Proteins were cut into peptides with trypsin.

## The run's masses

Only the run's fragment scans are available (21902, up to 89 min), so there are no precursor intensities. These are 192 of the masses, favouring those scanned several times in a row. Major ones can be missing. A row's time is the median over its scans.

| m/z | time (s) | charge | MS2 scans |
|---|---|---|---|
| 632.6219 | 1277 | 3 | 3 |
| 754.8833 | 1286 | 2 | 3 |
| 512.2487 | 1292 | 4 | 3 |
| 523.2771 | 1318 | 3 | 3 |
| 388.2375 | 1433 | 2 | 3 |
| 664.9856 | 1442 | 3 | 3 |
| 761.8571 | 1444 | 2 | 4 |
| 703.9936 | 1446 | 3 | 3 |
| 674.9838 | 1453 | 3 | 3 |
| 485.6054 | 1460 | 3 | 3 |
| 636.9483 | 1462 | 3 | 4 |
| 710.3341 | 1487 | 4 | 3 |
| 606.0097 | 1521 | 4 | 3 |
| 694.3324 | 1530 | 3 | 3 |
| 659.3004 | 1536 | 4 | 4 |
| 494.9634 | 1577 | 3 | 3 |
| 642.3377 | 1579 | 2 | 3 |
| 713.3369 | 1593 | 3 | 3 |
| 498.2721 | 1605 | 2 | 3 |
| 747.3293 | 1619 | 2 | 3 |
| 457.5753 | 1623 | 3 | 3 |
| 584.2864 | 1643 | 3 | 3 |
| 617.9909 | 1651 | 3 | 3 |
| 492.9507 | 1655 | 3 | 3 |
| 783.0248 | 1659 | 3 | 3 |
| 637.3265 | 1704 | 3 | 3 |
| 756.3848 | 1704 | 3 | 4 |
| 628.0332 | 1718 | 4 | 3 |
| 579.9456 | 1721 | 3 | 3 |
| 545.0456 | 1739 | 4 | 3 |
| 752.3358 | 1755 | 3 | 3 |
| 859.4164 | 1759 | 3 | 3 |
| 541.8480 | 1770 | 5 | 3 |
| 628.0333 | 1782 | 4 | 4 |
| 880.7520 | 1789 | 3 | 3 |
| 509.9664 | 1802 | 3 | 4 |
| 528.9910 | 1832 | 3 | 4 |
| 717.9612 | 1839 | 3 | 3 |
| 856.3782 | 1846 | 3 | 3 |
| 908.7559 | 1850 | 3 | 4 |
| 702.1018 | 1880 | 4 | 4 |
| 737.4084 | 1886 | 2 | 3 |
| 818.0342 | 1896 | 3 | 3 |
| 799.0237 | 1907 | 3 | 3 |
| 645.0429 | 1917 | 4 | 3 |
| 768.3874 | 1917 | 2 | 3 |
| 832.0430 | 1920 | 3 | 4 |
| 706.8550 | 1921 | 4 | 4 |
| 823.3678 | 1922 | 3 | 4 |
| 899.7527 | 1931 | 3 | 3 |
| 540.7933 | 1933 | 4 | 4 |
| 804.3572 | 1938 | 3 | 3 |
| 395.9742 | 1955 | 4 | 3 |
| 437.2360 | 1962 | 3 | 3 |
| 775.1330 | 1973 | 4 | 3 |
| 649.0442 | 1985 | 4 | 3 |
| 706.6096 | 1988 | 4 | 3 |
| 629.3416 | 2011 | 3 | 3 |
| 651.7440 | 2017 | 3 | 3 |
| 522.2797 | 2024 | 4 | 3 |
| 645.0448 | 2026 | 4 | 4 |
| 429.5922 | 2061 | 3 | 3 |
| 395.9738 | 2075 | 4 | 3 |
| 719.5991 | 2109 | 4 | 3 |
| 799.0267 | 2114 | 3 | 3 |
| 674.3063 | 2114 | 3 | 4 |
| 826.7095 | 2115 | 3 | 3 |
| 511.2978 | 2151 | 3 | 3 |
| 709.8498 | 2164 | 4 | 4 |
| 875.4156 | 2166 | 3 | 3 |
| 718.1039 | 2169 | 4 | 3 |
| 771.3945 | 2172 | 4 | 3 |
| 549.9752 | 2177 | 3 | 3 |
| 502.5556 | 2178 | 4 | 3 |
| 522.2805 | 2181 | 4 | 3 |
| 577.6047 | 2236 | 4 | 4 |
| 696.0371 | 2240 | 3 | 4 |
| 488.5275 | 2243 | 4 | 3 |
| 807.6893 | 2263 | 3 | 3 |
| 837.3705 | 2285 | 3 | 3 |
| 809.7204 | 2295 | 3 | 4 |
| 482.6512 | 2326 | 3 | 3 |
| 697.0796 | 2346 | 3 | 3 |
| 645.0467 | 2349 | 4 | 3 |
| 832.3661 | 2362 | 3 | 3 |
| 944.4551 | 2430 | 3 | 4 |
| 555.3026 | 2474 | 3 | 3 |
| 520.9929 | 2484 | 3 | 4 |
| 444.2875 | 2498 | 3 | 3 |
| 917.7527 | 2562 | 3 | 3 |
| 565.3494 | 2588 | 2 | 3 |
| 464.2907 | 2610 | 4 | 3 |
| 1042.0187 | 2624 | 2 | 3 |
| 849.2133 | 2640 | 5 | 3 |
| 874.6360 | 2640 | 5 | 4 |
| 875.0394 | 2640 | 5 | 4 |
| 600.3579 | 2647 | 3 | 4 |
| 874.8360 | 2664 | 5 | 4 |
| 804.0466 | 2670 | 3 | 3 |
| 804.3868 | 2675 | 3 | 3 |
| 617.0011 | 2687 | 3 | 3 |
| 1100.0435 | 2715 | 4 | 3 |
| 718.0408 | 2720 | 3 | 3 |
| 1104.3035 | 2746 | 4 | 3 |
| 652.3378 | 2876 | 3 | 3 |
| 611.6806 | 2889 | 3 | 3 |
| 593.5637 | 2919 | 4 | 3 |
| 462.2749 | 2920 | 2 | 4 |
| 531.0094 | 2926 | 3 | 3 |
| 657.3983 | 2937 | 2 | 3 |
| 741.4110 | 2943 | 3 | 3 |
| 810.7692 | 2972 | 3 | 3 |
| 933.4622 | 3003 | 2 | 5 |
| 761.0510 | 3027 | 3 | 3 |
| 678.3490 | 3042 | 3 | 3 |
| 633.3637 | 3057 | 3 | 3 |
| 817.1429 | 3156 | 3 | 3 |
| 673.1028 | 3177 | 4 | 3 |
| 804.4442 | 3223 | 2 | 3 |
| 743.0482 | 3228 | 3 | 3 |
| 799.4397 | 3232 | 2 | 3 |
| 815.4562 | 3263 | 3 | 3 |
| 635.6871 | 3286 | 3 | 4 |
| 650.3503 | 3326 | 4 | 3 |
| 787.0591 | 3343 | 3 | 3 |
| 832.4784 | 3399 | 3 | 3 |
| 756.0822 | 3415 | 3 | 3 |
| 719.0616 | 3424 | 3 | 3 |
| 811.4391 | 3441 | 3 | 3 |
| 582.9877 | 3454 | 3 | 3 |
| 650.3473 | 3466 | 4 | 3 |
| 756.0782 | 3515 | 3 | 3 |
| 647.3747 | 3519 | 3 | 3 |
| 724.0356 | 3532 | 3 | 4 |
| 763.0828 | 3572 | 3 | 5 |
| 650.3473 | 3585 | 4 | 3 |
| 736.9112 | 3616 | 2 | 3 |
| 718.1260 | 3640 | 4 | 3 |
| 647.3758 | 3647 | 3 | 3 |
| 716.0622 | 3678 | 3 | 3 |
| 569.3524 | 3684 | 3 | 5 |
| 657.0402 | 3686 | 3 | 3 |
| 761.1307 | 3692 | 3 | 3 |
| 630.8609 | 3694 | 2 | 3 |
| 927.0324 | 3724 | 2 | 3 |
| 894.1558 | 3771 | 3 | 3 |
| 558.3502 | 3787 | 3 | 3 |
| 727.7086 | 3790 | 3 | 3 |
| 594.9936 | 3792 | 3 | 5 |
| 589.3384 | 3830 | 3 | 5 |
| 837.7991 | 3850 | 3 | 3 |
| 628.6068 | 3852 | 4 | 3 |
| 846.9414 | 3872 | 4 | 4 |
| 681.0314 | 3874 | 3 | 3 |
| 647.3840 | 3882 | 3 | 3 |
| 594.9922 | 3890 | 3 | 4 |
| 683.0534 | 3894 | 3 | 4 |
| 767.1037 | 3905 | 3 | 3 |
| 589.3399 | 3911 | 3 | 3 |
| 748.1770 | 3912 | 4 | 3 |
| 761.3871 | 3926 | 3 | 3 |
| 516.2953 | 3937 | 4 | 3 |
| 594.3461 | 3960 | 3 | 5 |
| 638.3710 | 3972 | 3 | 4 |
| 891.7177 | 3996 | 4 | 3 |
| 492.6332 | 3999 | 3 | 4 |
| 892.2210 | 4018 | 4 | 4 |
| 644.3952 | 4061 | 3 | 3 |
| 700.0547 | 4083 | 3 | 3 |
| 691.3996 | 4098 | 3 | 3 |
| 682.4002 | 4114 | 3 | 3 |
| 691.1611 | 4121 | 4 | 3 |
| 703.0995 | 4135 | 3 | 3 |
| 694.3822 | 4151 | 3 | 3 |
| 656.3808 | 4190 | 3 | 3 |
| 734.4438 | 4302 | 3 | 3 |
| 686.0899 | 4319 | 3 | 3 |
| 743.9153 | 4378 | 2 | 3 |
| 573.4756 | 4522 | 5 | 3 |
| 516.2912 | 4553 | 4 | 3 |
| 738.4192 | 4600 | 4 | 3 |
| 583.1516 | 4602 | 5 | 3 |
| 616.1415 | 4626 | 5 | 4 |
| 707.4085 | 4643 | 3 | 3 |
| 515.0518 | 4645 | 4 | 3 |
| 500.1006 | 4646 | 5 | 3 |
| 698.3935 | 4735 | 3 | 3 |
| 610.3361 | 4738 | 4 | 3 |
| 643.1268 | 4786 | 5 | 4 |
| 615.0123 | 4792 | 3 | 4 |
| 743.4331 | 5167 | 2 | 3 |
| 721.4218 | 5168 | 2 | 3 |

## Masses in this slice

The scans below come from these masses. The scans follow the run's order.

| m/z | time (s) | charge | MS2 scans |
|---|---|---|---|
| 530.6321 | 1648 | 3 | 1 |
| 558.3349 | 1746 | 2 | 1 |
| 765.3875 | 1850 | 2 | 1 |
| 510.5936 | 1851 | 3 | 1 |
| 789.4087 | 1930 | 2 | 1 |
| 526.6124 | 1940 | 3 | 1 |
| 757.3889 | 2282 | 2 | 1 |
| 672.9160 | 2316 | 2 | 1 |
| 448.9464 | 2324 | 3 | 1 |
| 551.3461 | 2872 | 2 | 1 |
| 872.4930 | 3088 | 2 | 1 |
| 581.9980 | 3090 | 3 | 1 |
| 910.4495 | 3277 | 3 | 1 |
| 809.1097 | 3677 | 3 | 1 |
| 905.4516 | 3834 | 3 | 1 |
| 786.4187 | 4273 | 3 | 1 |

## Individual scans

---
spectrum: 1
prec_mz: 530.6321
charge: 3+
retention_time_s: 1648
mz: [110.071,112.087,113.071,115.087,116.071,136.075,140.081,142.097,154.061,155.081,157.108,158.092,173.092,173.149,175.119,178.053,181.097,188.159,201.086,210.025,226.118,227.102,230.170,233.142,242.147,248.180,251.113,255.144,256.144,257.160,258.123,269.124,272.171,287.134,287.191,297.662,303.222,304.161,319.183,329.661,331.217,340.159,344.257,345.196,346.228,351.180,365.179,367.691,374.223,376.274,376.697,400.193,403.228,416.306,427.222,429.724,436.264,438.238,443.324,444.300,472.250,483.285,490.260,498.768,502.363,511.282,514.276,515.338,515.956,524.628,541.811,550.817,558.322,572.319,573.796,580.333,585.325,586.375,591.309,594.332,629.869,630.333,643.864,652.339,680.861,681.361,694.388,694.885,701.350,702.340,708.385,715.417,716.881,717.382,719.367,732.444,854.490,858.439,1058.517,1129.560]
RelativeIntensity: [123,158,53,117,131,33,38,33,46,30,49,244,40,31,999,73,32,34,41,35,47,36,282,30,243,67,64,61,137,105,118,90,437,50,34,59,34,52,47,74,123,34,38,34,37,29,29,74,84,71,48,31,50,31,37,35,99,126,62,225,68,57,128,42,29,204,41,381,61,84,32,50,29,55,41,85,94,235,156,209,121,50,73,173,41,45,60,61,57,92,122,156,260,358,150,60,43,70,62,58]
Suggested sequence: [TMT6plex]-TLAAERQTSVER
Estimated confidence: 0.99
Matched peaks: 175.12 [y_1] | 304.16 [y_2] | 403.23 [y_3] | 490.26 [y_4] | 591.31 [y_5] | 719.37 [y_6] | 438.24 [y_7^2] | 573.80 [y_10^2] | 630.33 [y_11^2] | 331.22 [b_1] | 444.30 [b_2] | 515.34 [b_3] | 586.38 [b_4] | 715.42 [b_5] | 436.26 [b_6^2] | 550.82 [b_8^2] | 594.33 [b_9^2] | 643.86 [b_10^2] | 708.39 [b_11^2] | 157.11 [y_1-H2O] | 158.09 [y_1-NH3] | 287.13 [y_2-NH3] | 472.25 [y_4-H2O] | 701.35 [y_6-H2O] | 702.34 [y_6-NH3] | 351.18 [y_6-H2O^2] | 858.44 [y_7-NH3] | 429.72 [y_7-NH3^2] | 1058.52 [y_9-NH3] | 1129.56 [y_10-NH3] | 854.49 [b_6-NH3] | 541.81 [b_8-H2O^2] | 585.33 [b_9-H2O^2] | 303.22 [a_1] | 416.31 [a_2] | 524.63 [precursor-H2O^3] | 173.09 [internal-AE-CO] | 201.09 [internal-AE] | 112.09 [Imm-R-NH3] | 230.17 [tag ion]

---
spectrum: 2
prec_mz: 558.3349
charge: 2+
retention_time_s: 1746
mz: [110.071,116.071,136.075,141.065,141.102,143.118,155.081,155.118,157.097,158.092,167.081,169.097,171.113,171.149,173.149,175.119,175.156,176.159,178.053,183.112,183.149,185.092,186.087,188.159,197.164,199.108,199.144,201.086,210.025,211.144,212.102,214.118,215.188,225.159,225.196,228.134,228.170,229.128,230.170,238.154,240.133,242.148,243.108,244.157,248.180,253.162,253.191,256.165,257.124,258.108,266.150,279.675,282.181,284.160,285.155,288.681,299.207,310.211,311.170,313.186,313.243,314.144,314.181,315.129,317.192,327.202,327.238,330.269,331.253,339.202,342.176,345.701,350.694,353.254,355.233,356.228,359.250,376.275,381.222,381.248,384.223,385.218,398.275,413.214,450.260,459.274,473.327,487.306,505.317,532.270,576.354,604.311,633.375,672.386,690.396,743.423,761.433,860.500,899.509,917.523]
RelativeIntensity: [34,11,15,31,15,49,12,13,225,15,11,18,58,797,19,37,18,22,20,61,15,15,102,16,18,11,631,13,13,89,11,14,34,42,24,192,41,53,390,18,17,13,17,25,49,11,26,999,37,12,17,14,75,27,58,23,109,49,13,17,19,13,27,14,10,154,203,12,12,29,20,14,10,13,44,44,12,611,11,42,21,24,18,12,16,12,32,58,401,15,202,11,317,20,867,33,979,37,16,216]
Suggested sequence: VVGVAGGAEK[TMT6plex]
Estimated confidence: 0.99
Matched peaks: 376.28 [y_1] | 505.32 [y_2] | 576.35 [y_3] | 633.38 [y_4] | 690.40 [y_5] | 345.70 [y_5^2] | 761.43 [y_6] | 381.22 [y_6^2] | 860.50 [y_7] | 917.52 [y_8] | 199.14 [b_2] | 256.17 [b_3] | 355.23 [b_4] | 359.25 [y_1-NH3] | 487.31 [y_2-H2O] | 672.39 [y_5-H2O] | 743.42 [y_6-H2O] | 899.51 [y_8-H2O] | 450.26 [y_8-H2O^2] | 238.15 [b_3-H2O] | 171.15 [a_2] | 228.17 [a_3] | 327.24 [a_4] | 143.12 [internal-VA-CO] | 157.10 [internal-VG] | 171.11 [internal-VA] | 186.09 [internal-AGG] | 201.09 [internal-AE] | 228.13 [internal-GVA] | 257.12 [internal-AGGA] | 258.11 [internal-GAE] | 285.16 [internal-GVAG] | 315.13 [internal-GGAE] | 327.20 [internal-VGVA] | 230.17 [tag ion]

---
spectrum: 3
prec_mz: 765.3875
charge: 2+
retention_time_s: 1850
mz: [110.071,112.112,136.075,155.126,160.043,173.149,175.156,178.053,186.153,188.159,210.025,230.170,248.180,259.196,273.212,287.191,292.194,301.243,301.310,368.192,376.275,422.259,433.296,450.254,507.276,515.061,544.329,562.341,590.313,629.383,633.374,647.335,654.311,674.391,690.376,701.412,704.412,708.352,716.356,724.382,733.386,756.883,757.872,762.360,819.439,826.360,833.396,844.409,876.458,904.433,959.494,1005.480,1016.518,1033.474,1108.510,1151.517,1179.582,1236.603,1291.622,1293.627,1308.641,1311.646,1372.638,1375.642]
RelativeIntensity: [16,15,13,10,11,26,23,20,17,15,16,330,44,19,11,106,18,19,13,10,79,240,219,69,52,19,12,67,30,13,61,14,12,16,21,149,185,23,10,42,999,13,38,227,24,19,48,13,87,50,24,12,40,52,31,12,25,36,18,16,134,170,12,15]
Suggested sequence: [TMT6plex]-GYGM[Oxidation]GDAAEGK[TMT6plex]
Estimated confidence: 0.99
Matched peaks: 376.28 [y_1] | 433.30 [y_2] | 562.34 [y_3] | 633.37 [y_4] | 704.41 [y_5] | 819.44 [y_6] | 876.46 [y_7] | 287.19 [b_1] | 450.25 [b_2] | 507.28 [b_3] | 654.31 [b_4] | 826.36 [b_6] | 544.33 [y_3-H2O] | 959.49 [y_8-CH4SO] | 1005.48 [y_8-H2O] | 1016.52 [y_9-CH4SO] | 1179.58 [y_10-CH4SO] | 590.31 [b_4-CH4SO] | 647.34 [b_5-CH4SO] | 762.36 [b_6-CH4SO] | 833.40 [b_7-CH4SO] | 904.43 [b_8-CH4SO] | 1033.47 [b_9-CH4SO] | 259.20 [a_1] | 422.26 [a_2] | 733.39 [precursor-CH4SO^2] | 136.08 [Imm-Y] | 230.17 [tag ion]

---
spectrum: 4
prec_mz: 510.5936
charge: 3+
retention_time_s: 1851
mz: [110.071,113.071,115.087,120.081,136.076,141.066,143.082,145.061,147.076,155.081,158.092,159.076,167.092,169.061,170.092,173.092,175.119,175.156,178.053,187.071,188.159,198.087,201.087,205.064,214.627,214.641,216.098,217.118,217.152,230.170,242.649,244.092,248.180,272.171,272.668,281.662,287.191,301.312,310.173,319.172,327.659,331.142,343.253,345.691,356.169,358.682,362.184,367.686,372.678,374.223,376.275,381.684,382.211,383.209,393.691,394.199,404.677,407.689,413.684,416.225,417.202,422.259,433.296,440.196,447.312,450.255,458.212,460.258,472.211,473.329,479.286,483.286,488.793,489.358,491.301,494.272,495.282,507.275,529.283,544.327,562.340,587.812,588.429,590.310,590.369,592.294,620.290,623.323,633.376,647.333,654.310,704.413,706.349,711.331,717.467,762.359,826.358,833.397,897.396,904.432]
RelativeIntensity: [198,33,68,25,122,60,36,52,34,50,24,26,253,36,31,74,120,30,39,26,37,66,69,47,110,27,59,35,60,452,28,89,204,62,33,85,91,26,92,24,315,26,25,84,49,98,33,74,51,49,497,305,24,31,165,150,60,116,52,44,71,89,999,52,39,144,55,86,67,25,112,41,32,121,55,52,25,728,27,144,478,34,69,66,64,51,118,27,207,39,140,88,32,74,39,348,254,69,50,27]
The same neutral mass as scan 3, in a different charge state and at about the same time. Shared peaks include that scan's b_3, b_4, b_6, y_1, y_2, y_3, y_4 and y_5.
Suggested sequence: [TMT6plex]-GYGM[Oxidation]GDAAEGK[TMT6plex]
Estimated confidence: 0.99
Matched peaks: 376.28 [y_1] | 433.30 [y_2] | 217.15 [y_2^2] | 562.34 [y_3] | 633.38 [y_4] | 704.41 [y_5] | 287.19 [b_1] | 450.26 [b_2] | 507.28 [b_3] | 654.31 [b_4] | 711.33 [b_5] | 826.36 [b_6] | 897.40 [b_7] | 544.33 [y_3-H2O] | 272.67 [y_3-H2O^2] | 590.31 [b_4-CH4SO] | 647.33 [b_5-CH4SO] | 762.36 [b_6-CH4SO] | 833.40 [b_7-CH4SO] | 904.43 [b_8-CH4SO] | 422.26 [a_2] | 479.29 [a_3] | 115.09 [internal-AA-CO] | 143.08 [internal-AA] | 159.08 [internal-DA-CO] | 173.09 [internal-AE-CO] | 187.07 [internal-DA] | 201.09 [internal-AE] | 205.06 [internal-GM[Oxidation]] | 244.09 [internal-GDA] | 136.08 [Imm-Y] | 230.17 [tag ion]

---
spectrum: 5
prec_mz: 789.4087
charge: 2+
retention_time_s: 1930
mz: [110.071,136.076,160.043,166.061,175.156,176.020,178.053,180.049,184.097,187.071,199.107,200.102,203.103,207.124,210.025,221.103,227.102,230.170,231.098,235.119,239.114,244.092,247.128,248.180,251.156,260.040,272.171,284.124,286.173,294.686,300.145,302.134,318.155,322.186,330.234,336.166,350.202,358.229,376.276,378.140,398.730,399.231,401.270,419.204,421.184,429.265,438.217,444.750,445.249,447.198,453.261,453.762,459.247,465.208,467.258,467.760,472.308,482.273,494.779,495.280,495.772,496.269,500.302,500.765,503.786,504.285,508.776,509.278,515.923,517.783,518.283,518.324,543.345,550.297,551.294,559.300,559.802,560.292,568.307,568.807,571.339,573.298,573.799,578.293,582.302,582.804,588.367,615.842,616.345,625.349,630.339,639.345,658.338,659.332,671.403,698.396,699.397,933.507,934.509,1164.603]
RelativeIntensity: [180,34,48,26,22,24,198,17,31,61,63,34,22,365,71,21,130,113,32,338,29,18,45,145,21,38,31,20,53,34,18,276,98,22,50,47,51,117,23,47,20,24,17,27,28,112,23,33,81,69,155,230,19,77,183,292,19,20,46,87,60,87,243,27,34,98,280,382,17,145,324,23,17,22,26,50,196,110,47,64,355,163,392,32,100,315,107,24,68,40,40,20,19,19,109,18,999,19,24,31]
Suggested sequence: [TMT6plex]-QAAAQPHTEIPEG
Estimated confidence: 0.99
Matched peaks: 302.13 [y_3] | 358.23 [b_1] | 429.27 [b_2] | 500.30 [b_3] | 571.34 [b_4] | 699.40 [b_5] | 933.51 [b_7] | 467.26 [b_7^2] | 517.78 [b_8^2] | 582.30 [b_9^2] | 187.07 [y_2-H2O] | 284.12 [y_3-H2O] | 508.78 [b_8-H2O^2] | 573.30 [b_9-H2O^2] | 330.23 [a_1] | 401.27 [a_2] | 472.31 [a_3] | 543.35 [a_4] | 671.40 [a_5] | 199.11 [internal-PE-CO] | 200.10 [internal-AQ] | 203.10 [internal-TE-CO] | 207.12 [internal-PH-CO] | 221.10 [internal-HT-H2O] | 227.10 [internal-PE] | 231.10 [internal-TE] | 235.12 [internal-PH] | 239.11 [internal-HT] | 318.16 [internal-PHT-H2O] | 336.17 [internal-PHT] | 465.21 [internal-PHTE] | 578.29 [internal-PHTEI] | 110.07 [Imm-H] | 230.17 [tag ion]

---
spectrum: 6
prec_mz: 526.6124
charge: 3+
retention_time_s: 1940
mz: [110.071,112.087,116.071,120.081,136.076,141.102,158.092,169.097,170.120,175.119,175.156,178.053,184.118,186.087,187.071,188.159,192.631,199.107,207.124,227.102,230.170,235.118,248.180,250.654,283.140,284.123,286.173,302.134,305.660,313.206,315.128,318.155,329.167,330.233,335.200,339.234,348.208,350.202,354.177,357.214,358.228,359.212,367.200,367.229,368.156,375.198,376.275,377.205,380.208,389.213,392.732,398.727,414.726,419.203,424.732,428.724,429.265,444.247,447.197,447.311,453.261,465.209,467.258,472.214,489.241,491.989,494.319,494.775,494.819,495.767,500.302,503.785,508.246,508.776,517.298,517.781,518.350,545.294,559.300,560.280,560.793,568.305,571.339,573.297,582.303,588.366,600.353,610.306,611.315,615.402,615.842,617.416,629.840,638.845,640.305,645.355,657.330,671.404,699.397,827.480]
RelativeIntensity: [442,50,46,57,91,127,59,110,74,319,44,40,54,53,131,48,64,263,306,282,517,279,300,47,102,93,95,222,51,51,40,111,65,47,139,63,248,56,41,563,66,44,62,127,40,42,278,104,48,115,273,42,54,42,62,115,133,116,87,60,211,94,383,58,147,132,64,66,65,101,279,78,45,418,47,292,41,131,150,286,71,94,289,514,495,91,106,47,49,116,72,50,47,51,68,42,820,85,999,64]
The same neutral mass as scan 5, at another charge and at about the same time. Shared peaks include scan 5's b_2, b_3, b_4, b_5, b_7^2, b_8^2, b_9^2 and y_3.
Suggested sequence: [TMT6plex]-QAAAQPHTEIPEG
Estimated confidence: 0.90
Matched peaks: 302.13 [y_3] | 358.23 [b_1] | 429.27 [b_2] | 500.30 [b_3] | 571.34 [b_4] | 699.40 [b_5] | 467.26 [b_7^2] | 517.78 [b_8^2] | 582.30 [b_9^2] | 638.85 [b_10^2] | 187.07 [y_2-H2O] | 284.12 [y_3-H2O] | 508.78 [b_8-H2O^2] | 573.30 [b_9-H2O^2] | 629.84 [b_10-H2O^2] | 330.23 [a_1] | 671.40 [a_5] | 368.16 [internal-HTE] | 465.21 [internal-PHTE] | 110.07 [Imm-H] | 230.17 [tag ion]

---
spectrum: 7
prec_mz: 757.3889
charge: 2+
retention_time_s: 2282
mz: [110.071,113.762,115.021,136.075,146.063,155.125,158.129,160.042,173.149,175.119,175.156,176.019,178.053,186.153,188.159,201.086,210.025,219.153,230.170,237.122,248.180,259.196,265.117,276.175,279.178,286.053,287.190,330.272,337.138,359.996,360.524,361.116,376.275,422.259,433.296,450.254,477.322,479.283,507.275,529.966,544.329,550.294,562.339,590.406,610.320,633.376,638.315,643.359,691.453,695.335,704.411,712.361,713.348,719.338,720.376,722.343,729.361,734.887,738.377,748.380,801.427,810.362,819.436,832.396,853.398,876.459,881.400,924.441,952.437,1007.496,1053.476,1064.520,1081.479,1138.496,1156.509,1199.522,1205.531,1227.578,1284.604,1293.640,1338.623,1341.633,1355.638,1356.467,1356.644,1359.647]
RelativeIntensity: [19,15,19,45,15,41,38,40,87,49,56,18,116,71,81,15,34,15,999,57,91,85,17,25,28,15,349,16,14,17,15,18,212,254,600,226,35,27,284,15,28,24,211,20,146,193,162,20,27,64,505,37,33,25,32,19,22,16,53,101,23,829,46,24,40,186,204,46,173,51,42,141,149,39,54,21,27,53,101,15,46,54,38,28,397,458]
Relative to scan 4, this peptide measures about 16.00 Da lighter. Shared peaks include scan 4's b_1, b_2, b_3, y_1, y_2, y_3, y_4 and y_5. Shifted by that mass: that scan's b_4 to 638.32, b_5 to 695.34, b_6 to 810.36, b_7 to 881.40.
Suggested sequence: [TMT6plex]-GYGMGDAAEGK[TMT6plex]
Estimated confidence: 0.99
Matched peaks: 376.28 [y_1] | 433.30 [y_2] | 562.34 [y_3] | 633.38 [y_4] | 704.41 [y_5] | 819.44 [y_6] | 876.46 [y_7] | 1007.50 [y_8] | 1064.52 [y_9] | 1227.58 [y_10] | 287.19 [b_1] | 450.25 [b_2] | 507.28 [b_3] | 638.32 [b_4] | 695.34 [b_5] | 810.36 [b_6] | 881.40 [b_7] | 952.44 [b_8] | 1081.48 [b_9] | 1138.50 [b_10] | 544.33 [y_3-H2O] | 801.43 [y_6-H2O] | 259.20 [a_1] | 422.26 [a_2] | 479.28 [a_3] | 610.32 [a_4] | 924.44 [a_8] | 1053.48 [a_9] | 748.38 [precursor-H2O^2] | 201.09 [internal-AE] | 361.12 [internal-GMGD] | 136.08 [Imm-Y] | 230.17 [tag ion]

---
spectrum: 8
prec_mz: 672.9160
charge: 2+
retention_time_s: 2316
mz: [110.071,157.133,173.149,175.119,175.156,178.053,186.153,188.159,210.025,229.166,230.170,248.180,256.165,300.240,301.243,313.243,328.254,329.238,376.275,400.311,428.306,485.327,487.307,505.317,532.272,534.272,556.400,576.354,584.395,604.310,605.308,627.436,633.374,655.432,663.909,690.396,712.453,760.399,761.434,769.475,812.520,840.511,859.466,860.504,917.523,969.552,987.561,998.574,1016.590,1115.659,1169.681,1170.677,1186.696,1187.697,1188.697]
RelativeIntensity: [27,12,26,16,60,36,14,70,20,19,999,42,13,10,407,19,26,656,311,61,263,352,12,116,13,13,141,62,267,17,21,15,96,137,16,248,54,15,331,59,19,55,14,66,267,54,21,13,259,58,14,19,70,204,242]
Against scan 2, this peptide measures about 229.16 Da heavier. Shared peaks include that scan's y_1, y_2, y_3, y_4, y_5, y_6, y_7 and y_8. Moved by the same mass: scan 2's b_2 to 428.31, b_3 to 485.33, b_4 to 584.40.
Suggested sequence: [TMT6plex]-VVGVAGGAEK[TMT6plex]
Estimated confidence: 0.99
Matched peaks: 376.28 [y_1] | 505.32 [y_2] | 576.35 [y_3] | 633.37 [y_4] | 690.40 [y_5] | 761.43 [y_6] | 860.50 [y_7] | 917.52 [y_8] | 1016.59 [y_9] | 329.24 [b_1] | 428.31 [b_2] | 485.33 [b_3] | 584.40 [b_4] | 655.43 [b_5] | 712.45 [b_6] | 769.48 [b_7] | 840.51 [b_8] | 969.55 [b_9] | 487.31 [y_2-H2O] | 998.57 [y_9-H2O] | 301.24 [a_1] | 400.31 [a_2] | 556.40 [a_4] | 627.44 [a_5] | 812.52 [a_8] | 663.91 [precursor-H2O^2] | 256.17 [internal-VGV] | 230.17 [tag ion]

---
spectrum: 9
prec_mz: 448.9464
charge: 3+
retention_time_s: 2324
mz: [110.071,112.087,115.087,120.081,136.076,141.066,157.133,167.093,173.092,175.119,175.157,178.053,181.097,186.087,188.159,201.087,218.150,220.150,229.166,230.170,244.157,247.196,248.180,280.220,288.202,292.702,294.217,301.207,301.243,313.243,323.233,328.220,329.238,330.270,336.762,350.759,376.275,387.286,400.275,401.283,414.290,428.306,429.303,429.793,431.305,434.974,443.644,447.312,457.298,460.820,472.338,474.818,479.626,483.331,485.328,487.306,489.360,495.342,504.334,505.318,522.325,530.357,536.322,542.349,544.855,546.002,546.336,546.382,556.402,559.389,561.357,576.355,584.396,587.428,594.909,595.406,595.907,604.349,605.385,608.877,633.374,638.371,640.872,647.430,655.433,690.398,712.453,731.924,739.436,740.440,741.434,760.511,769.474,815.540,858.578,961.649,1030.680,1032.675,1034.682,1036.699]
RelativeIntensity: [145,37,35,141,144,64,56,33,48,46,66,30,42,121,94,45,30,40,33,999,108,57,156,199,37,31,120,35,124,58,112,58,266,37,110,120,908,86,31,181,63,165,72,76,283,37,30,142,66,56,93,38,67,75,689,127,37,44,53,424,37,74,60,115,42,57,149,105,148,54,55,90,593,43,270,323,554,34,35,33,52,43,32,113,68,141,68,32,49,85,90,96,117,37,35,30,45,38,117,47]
Same neutral mass as scan 8, at another charge and at about the same time. Recurring here: scan 8's b_5, b_6, b_7, y_1, y_2, y_3, y_4 and y_5.
Suggested sequence: [TMT6plex]-VVGVAGGAEK[TMT6plex]
Estimated confidence: 0.99
Matched peaks: 376.28 [y_1] | 505.32 [y_2] | 576.36 [y_3] | 633.37 [y_4] | 690.40 [y_5] | 329.24 [b_1] | 428.31 [b_2] | 485.33 [b_3] | 584.40 [b_4] | 655.43 [b_5] | 712.45 [b_6] | 769.47 [b_7] | 487.31 [y_2-H2O] | 244.16 [y_2-H2O^2] | 301.24 [a_1] | 556.40 [a_4] | 186.09 [internal-AGG] | 230.17 [tag ion]

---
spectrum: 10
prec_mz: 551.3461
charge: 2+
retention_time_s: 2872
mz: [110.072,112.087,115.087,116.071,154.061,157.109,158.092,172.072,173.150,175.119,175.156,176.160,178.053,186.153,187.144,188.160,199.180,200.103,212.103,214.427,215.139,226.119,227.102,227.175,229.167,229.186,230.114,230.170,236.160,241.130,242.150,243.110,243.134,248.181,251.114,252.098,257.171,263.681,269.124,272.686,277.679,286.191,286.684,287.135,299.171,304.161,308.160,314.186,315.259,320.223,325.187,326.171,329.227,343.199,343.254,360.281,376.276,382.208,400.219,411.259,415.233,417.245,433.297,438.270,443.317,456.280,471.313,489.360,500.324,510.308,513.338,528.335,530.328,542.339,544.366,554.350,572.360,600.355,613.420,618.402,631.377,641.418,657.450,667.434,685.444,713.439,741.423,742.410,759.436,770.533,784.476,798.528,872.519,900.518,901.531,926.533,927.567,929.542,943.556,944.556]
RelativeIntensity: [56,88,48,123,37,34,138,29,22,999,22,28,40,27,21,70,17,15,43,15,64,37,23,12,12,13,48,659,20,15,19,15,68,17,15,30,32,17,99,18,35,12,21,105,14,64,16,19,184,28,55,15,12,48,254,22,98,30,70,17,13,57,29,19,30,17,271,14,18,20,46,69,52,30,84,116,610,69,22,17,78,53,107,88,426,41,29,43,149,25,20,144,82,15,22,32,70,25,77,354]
Suggested sequence: [TMT6plex]-LQTIIER
Estimated confidence: 0.99
Matched peaks: 175.12 [y_1] | 304.16 [y_2] | 417.25 [y_3] | 530.33 [y_4] | 631.38 [y_5] | 759.44 [y_6] | 343.25 [b_1] | 471.31 [b_2] | 572.36 [b_3] | 685.44 [b_4] | 798.53 [b_5] | 927.57 [b_6] | 157.11 [y_1-H2O] | 158.09 [y_1-NH3] | 287.14 [y_2-NH3] | 400.22 [y_3-NH3] | 741.42 [y_6-H2O] | 742.41 [y_6-NH3] | 554.35 [b_3-H2O] | 667.43 [b_4-H2O] | 315.26 [a_1] | 443.32 [a_2] | 544.37 [a_3] | 657.45 [a_4] | 770.53 [a_5] | 542.34 [precursor-H2O^2] | 187.14 [internal-TI-CO] | 199.18 [internal-II-CO] | 212.10 [internal-QT-H2O] | 215.14 [internal-TI] | 227.18 [internal-II] | 230.11 [internal-QT] | 243.13 [internal-IE] | 325.19 [internal-QTI-H2O] | 343.20 [internal-QTI] | 456.28 [internal-QTII] | 112.09 [Imm-R-NH3] | 230.17 [tag ion]

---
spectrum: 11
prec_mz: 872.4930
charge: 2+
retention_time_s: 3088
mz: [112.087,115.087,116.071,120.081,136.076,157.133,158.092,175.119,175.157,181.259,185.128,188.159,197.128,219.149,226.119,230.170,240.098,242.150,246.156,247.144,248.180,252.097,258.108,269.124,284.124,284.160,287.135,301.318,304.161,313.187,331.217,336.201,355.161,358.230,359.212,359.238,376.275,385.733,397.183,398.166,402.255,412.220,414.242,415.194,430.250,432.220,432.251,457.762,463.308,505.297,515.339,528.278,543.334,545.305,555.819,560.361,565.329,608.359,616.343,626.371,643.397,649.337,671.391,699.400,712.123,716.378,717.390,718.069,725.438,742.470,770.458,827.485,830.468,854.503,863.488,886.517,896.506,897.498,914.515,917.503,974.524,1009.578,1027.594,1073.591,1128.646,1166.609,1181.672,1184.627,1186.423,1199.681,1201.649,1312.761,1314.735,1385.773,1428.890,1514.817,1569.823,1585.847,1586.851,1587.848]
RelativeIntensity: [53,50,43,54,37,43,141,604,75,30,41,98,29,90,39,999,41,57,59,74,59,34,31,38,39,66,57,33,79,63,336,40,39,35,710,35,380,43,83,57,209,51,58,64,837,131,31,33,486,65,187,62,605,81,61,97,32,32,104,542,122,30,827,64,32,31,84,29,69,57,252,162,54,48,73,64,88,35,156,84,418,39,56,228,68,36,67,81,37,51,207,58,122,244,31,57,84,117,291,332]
Suggested sequence: [TMT6plex]-EALQVGSLTAIQER
Estimated confidence: 0.99
Matched peaks: 175.12 [y_1] | 304.16 [y_2] | 432.22 [y_3] | 545.31 [y_4] | 616.34 [y_5] | 717.39 [y_6] | 830.47 [y_7] | 917.50 [y_8] | 974.52 [y_9] | 1073.59 [y_10] | 1201.65 [y_11] | 1314.74 [y_12] | 1385.77 [y_13] | 359.21 [b_1] | 430.25 [b_2] | 543.33 [b_3] | 671.39 [b_4] | 770.46 [b_5] | 827.49 [b_6] | 914.52 [b_7] | 1027.59 [b_8] | 1128.65 [b_9] | 1199.68 [b_10] | 1312.76 [b_11] | 158.09 [y_1-NH3] | 287.14 [y_2-NH3] | 415.19 [y_3-NH3] | 528.28 [y_4-NH3] | 1184.63 [y_11-NH3] | 896.51 [b_7-H2O] | 1009.58 [b_8-H2O] | 1181.67 [b_10-H2O] | 331.22 [a_1] | 402.26 [a_2] | 515.34 [a_3] | 643.40 [a_4] | 742.47 [a_5] | 886.52 [a_7] | 863.49 [precursor-H2O^2] | 157.13 [internal-AL-CO] | 185.13 [internal-AL] | 240.10 [internal-QE-H2O] | 242.15 [internal-LQ] | 258.11 [internal-QE] | 313.19 [internal-ALQ] | 112.09 [Imm-R-NH3] | 230.17 [tag ion]

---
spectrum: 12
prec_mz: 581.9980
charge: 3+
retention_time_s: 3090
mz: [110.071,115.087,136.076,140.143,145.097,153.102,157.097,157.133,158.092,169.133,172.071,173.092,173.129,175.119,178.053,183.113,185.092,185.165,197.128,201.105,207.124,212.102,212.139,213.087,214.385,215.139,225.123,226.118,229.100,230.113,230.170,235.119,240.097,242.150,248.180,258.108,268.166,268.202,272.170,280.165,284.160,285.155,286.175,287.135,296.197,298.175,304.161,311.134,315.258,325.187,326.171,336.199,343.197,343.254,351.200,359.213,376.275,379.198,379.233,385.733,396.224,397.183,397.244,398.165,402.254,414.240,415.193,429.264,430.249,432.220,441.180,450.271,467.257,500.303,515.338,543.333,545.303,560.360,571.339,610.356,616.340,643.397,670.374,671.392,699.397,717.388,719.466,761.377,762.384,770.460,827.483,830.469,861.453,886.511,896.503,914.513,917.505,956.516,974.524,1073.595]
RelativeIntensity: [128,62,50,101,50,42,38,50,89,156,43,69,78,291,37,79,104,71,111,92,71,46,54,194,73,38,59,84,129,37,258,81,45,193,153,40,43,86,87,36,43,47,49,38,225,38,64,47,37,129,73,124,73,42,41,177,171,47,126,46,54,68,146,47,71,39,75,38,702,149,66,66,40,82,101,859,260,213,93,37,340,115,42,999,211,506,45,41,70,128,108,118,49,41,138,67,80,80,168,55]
Same neutral mass as scan 11, at another charge and at about the same time. Shared peaks include scan 11's y_3, y_4, y_5, y_6, y_7, y_8, y_9 and y_10.
Suggested sequence: [TMT6plex]-EALQVGSLTAIQER
Estimated confidence: 0.99
Matched peaks: 175.12 [y_1] | 304.16 [y_2] | 432.22 [y_3] | 545.30 [y_4] | 616.34 [y_5] | 717.39 [y_6] | 830.47 [y_7] | 917.51 [y_8] | 974.52 [y_9] | 1073.60 [y_10] | 359.21 [b_1] | 430.25 [b_2] | 543.33 [b_3] | 671.39 [b_4] | 770.46 [b_5] | 827.48 [b_6] | 914.51 [b_7] | 158.09 [y_1-NH3] | 287.14 [y_2-NH3] | 415.19 [y_3-NH3] | 956.52 [y_9-H2O] | 896.50 [b_7-H2O] | 402.25 [a_2] | 515.34 [a_3] | 643.40 [a_4] | 145.10 [internal-TA-CO] | 157.10 [internal-VG] | 173.09 [internal-TA] | 197.13 [internal-LT-H2O] | 215.14 [internal-LT] | 230.11 [internal-QE-CO] | 240.10 [internal-QE-H2O] | 242.15 [internal-LQ] | 258.11 [internal-QE] | 268.17 [internal-LTA-H2O] | 285.16 [internal-QVG] | 286.18 [internal-LTA] | 230.17 [tag ion]

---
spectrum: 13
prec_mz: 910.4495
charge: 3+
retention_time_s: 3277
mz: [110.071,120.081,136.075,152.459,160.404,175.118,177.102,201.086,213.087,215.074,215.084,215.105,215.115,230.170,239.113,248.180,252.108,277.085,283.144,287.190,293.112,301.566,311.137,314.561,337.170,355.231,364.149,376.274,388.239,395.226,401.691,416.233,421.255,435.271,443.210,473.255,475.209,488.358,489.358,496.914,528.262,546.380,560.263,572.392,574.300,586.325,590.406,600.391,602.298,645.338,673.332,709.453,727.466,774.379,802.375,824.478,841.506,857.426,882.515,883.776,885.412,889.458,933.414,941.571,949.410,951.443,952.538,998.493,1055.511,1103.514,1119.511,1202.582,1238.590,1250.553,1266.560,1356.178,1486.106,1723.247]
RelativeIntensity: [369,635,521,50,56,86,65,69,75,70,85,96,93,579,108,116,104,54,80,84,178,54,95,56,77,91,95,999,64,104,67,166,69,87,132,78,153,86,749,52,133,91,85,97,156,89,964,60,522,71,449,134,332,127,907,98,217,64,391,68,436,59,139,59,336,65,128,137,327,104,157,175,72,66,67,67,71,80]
Suggested sequence: [TMT6plex]-GEGEAEM[Oxidation]LGFYEAMQNHTIK[TMT6plex]
Estimated confidence: 0.99
Matched peaks: 376.27 [y_1] | 489.36 [y_2] | 590.41 [y_3] | 727.47 [y_4] | 841.51 [y_5] | 421.26 [y_5^2] | 586.33 [y_8^2] | 287.19 [b_1] | 416.23 [b_2] | 473.26 [b_3] | 602.30 [b_4] | 673.33 [b_5] | 802.38 [b_6] | 949.41 [b_7] | 1119.51 [b_9] | 572.39 [y_3-H2O] | 709.45 [y_4-H2O] | 355.23 [y_4-H2O^2] | 824.48 [y_5-NH3] | 952.54 [y_6-NH3] | 1055.51 [y_16-H2O^2] | 885.41 [b_7-CH4SO] | 998.49 [b_8-CH4SO] | 1202.58 [b_10-CH4SO] | 388.24 [a_2] | 574.30 [a_4] | 645.34 [a_5] | 774.38 [a_6] | 201.09 [internal-EA] | 239.11 [internal-HT] | 252.11 [internal-NH] | 277.09 [internal-EM[Oxidation]] | 283.14 [internal-FY-CO] | 293.11 [internal-YE] | 311.14 [internal-FY] | 364.15 [internal-YEA] | 110.07 [Imm-H] | 120.08 [Imm-F] | 136.08 [Imm-Y] | 230.17 [tag ion]

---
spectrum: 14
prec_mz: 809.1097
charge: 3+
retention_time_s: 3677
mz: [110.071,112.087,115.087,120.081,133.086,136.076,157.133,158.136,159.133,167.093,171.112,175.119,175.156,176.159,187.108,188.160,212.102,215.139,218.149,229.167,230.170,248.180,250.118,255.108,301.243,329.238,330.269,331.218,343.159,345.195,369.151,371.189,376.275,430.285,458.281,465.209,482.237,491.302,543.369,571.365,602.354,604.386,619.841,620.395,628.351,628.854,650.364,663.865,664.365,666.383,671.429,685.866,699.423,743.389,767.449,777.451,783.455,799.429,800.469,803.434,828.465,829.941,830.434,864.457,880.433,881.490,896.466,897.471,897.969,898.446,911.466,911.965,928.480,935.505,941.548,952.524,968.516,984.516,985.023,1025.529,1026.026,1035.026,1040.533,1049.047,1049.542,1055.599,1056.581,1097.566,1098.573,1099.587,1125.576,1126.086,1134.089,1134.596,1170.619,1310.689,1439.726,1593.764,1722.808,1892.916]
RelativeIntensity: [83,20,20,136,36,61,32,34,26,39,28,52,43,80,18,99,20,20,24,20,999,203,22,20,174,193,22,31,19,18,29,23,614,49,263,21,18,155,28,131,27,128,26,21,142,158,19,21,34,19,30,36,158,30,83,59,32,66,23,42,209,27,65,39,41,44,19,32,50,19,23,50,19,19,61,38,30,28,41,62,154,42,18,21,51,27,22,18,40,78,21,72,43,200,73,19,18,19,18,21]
Suggested sequence: [TMT6plex]-VELQELNDRFANYIDK[TMT6plex]
Estimated confidence: 0.99
Matched peaks: 376.28 [y_1] | 491.30 [y_2] | 604.39 [y_3] | 767.45 [y_4] | 881.49 [y_5] | 952.52 [y_6] | 1099.59 [y_7] | 628.35 [y_8^2] | 685.87 [y_9^2] | 799.43 [y_11^2] | 984.52 [y_14^2] | 1049.05 [y_15^2] | 329.24 [b_1] | 458.28 [b_2] | 571.37 [b_3] | 699.42 [b_4] | 828.47 [b_5] | 941.55 [b_6] | 1055.60 [b_7] | 1170.62 [b_8] | 663.87 [b_9^2] | 829.94 [b_12^2] | 911.47 [b_13^2] | 1025.53 [b_15^2] | 864.46 [y_5-NH3] | 935.51 [y_6-NH3] | 619.84 [y_8-NH3^2] | 1040.53 [y_15-NH3^2] | 301.24 [a_1] | 430.29 [a_2] | 543.37 [a_3] | 671.43 [a_4] | 800.47 [a_5] | 803.43 [precursor-NH3^3] | 343.16 [internal-LND] | 371.19 [internal-ELQ] | 112.09 [Imm-R-NH3] | 120.08 [Imm-F] | 136.08 [Imm-Y] | 230.17 [tag ion] | 628.85 [y_8^2 iso1] | 911.97 [b_13^2 iso1] | 985.02 [y_14^2 iso1]

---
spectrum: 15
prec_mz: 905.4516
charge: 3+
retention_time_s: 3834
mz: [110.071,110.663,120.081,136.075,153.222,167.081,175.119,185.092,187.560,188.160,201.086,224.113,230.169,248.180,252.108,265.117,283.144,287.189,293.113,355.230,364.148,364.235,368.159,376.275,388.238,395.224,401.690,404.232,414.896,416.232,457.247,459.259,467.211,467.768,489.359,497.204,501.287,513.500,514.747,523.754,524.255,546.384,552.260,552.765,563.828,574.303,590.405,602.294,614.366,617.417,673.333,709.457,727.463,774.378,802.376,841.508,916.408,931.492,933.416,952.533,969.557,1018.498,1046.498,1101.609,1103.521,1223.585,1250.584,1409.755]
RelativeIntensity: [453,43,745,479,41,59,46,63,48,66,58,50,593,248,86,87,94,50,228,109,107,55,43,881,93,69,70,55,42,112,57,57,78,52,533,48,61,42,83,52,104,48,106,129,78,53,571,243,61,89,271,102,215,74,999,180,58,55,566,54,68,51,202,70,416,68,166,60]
Suggested sequence: [TMT6plex]-GEGEAEMLGFYEAMQNHTIK[TMT6plex] isolated at M+1
Estimated confidence: 0.99
Matched peaks: 376.28 [y_1] | 489.36 [y_2] | 590.41 [y_3] | 727.46 [y_4] | 364.24 [y_4^2] | 841.51 [y_5] | 969.56 [y_6] | 287.19 [b_1] | 416.23 [b_2] | 602.29 [b_4] | 673.33 [b_5] | 802.38 [b_6] | 933.42 [b_7] | 1046.50 [b_8] | 1103.52 [b_9] | 1250.58 [b_10] | 709.46 [y_4-H2O] | 355.23 [y_4-H2O^2] | 952.53 [y_6-NH3] | 388.24 [a_2] | 574.30 [a_4] | 774.38 [a_6] | 1018.50 [a_8] | 201.09 [internal-EA] | 224.11 [internal-NH-CO] | 252.11 [internal-NH] | 265.12 [internal-YE-CO] | 293.11 [internal-YE] | 364.15 [internal-YEA] | 368.16 [internal-GFY] | 497.20 [internal-GFYE] | 110.07 [Imm-H] | 120.08 [Imm-F] | 136.08 [Imm-Y] | 230.17 [tag ion]

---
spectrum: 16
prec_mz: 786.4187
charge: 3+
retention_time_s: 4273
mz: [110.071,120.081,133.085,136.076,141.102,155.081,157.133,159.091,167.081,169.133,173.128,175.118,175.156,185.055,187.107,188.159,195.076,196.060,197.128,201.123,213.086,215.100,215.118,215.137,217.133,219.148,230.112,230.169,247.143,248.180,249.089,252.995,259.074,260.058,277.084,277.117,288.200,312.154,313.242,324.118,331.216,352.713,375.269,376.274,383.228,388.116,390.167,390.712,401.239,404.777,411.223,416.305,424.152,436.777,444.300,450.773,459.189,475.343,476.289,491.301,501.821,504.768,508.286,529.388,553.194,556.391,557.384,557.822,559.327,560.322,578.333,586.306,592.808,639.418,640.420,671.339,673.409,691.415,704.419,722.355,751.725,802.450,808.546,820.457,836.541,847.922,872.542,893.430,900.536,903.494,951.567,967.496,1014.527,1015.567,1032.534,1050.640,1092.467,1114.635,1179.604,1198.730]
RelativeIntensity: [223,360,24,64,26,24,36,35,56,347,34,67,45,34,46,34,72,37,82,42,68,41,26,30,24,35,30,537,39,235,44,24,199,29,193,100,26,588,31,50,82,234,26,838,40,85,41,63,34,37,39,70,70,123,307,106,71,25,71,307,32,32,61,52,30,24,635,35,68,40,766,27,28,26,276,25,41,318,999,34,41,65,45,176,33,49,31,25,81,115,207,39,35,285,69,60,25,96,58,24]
Suggested sequence: [TMT6plex]-TIIM[Oxidation]PVDVFEM[Oxidation]ELSDK[TMT6plex]
Estimated confidence: 0.99
Matched peaks: 376.27 [y_1] | 491.30 [y_2] | 578.33 [y_3] | 691.42 [y_4] | 820.46 [y_5] | 967.50 [y_6] | 331.22 [b_1] | 444.30 [b_2] | 557.38 [b_3] | 704.42 [b_4] | 900.54 [b_6] | 1015.57 [b_7] | 1114.64 [b_8] | 560.32 [y_3-H2O] | 673.41 [y_4-H2O] | 802.45 [y_5-H2O] | 903.49 [y_6-CH4SO] | 1032.53 [y_7-CH4SO] | 1179.60 [y_8-CH4SO] | 640.42 [b_4-CH4SO] | 836.54 [b_6-CH4SO] | 951.57 [b_7-CH4SO] | 1050.64 [b_8-CH4SO] | 416.31 [a_2] | 529.39 [a_3] | 872.54 [a_6] | 169.13 [internal-PV-CO] | 173.13 [internal-LS-CO] | 187.11 [internal-VD-CO] | 197.13 [internal-PV] | 201.12 [internal-LS] | 215.10 [internal-VD] | 219.15 [internal-VF-CO] | 247.14 [internal-VF] | 249.09 [internal-EM[Oxidation]-CO] | 259.07 [internal-EM[Oxidation]-H2O] | 277.08 [internal-EM[Oxidation]] | 277.12 [internal-FE] | 312.15 [internal-PVD] | 390.17 [internal-M[Oxidation]EL] | 411.22 [internal-PVDV] | 424.15 [internal-FEM[Oxidation]] | 459.19 [internal-M[Oxidation]PVD] | 553.19 [internal-FEM[Oxidation]E] | 120.08 [Imm-F] | 230.17 [tag ion]

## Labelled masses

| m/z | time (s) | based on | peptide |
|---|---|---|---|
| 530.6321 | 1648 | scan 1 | [TMT6plex]-TLAAERQTSVER |
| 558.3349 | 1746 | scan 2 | VVGVAGGAEK[TMT6plex] |
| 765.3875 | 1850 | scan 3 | [TMT6plex]-GYGM[Oxidation]GDAAEGK[TMT6plex] |
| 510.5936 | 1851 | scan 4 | [TMT6plex]-GYGM[Oxidation]GDAAEGK[TMT6plex] |
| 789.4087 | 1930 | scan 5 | [TMT6plex]-QAAAQPHTEIPEG |
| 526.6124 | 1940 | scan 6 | [TMT6plex]-QAAAQPHTEIPEG |
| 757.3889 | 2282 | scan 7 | [TMT6plex]-GYGMGDAAEGK[TMT6plex] |
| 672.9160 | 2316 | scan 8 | [TMT6plex]-VVGVAGGAEK[TMT6plex] |
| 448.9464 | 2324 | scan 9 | [TMT6plex]-VVGVAGGAEK[TMT6plex] |
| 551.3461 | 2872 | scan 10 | [TMT6plex]-LQTIIER |
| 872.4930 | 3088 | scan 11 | [TMT6plex]-EALQVGSLTAIQER |
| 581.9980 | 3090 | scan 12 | [TMT6plex]-EALQVGSLTAIQER |
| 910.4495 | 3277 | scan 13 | [TMT6plex]-GEGEAEM[Oxidation]LGFYEAMQNHTIK[TMT6plex] |
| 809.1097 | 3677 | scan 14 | [TMT6plex]-VELQELNDRFANYIDK[TMT6plex] |
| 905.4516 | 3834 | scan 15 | [TMT6plex]-GEGEAEMLGFYEAMQNHTIK[TMT6plex] isolated at M+1 |
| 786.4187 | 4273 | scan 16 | [TMT6plex]-TIIM[Oxidation]PVDVFEM[Oxidation]ELSDK[TMT6plex] |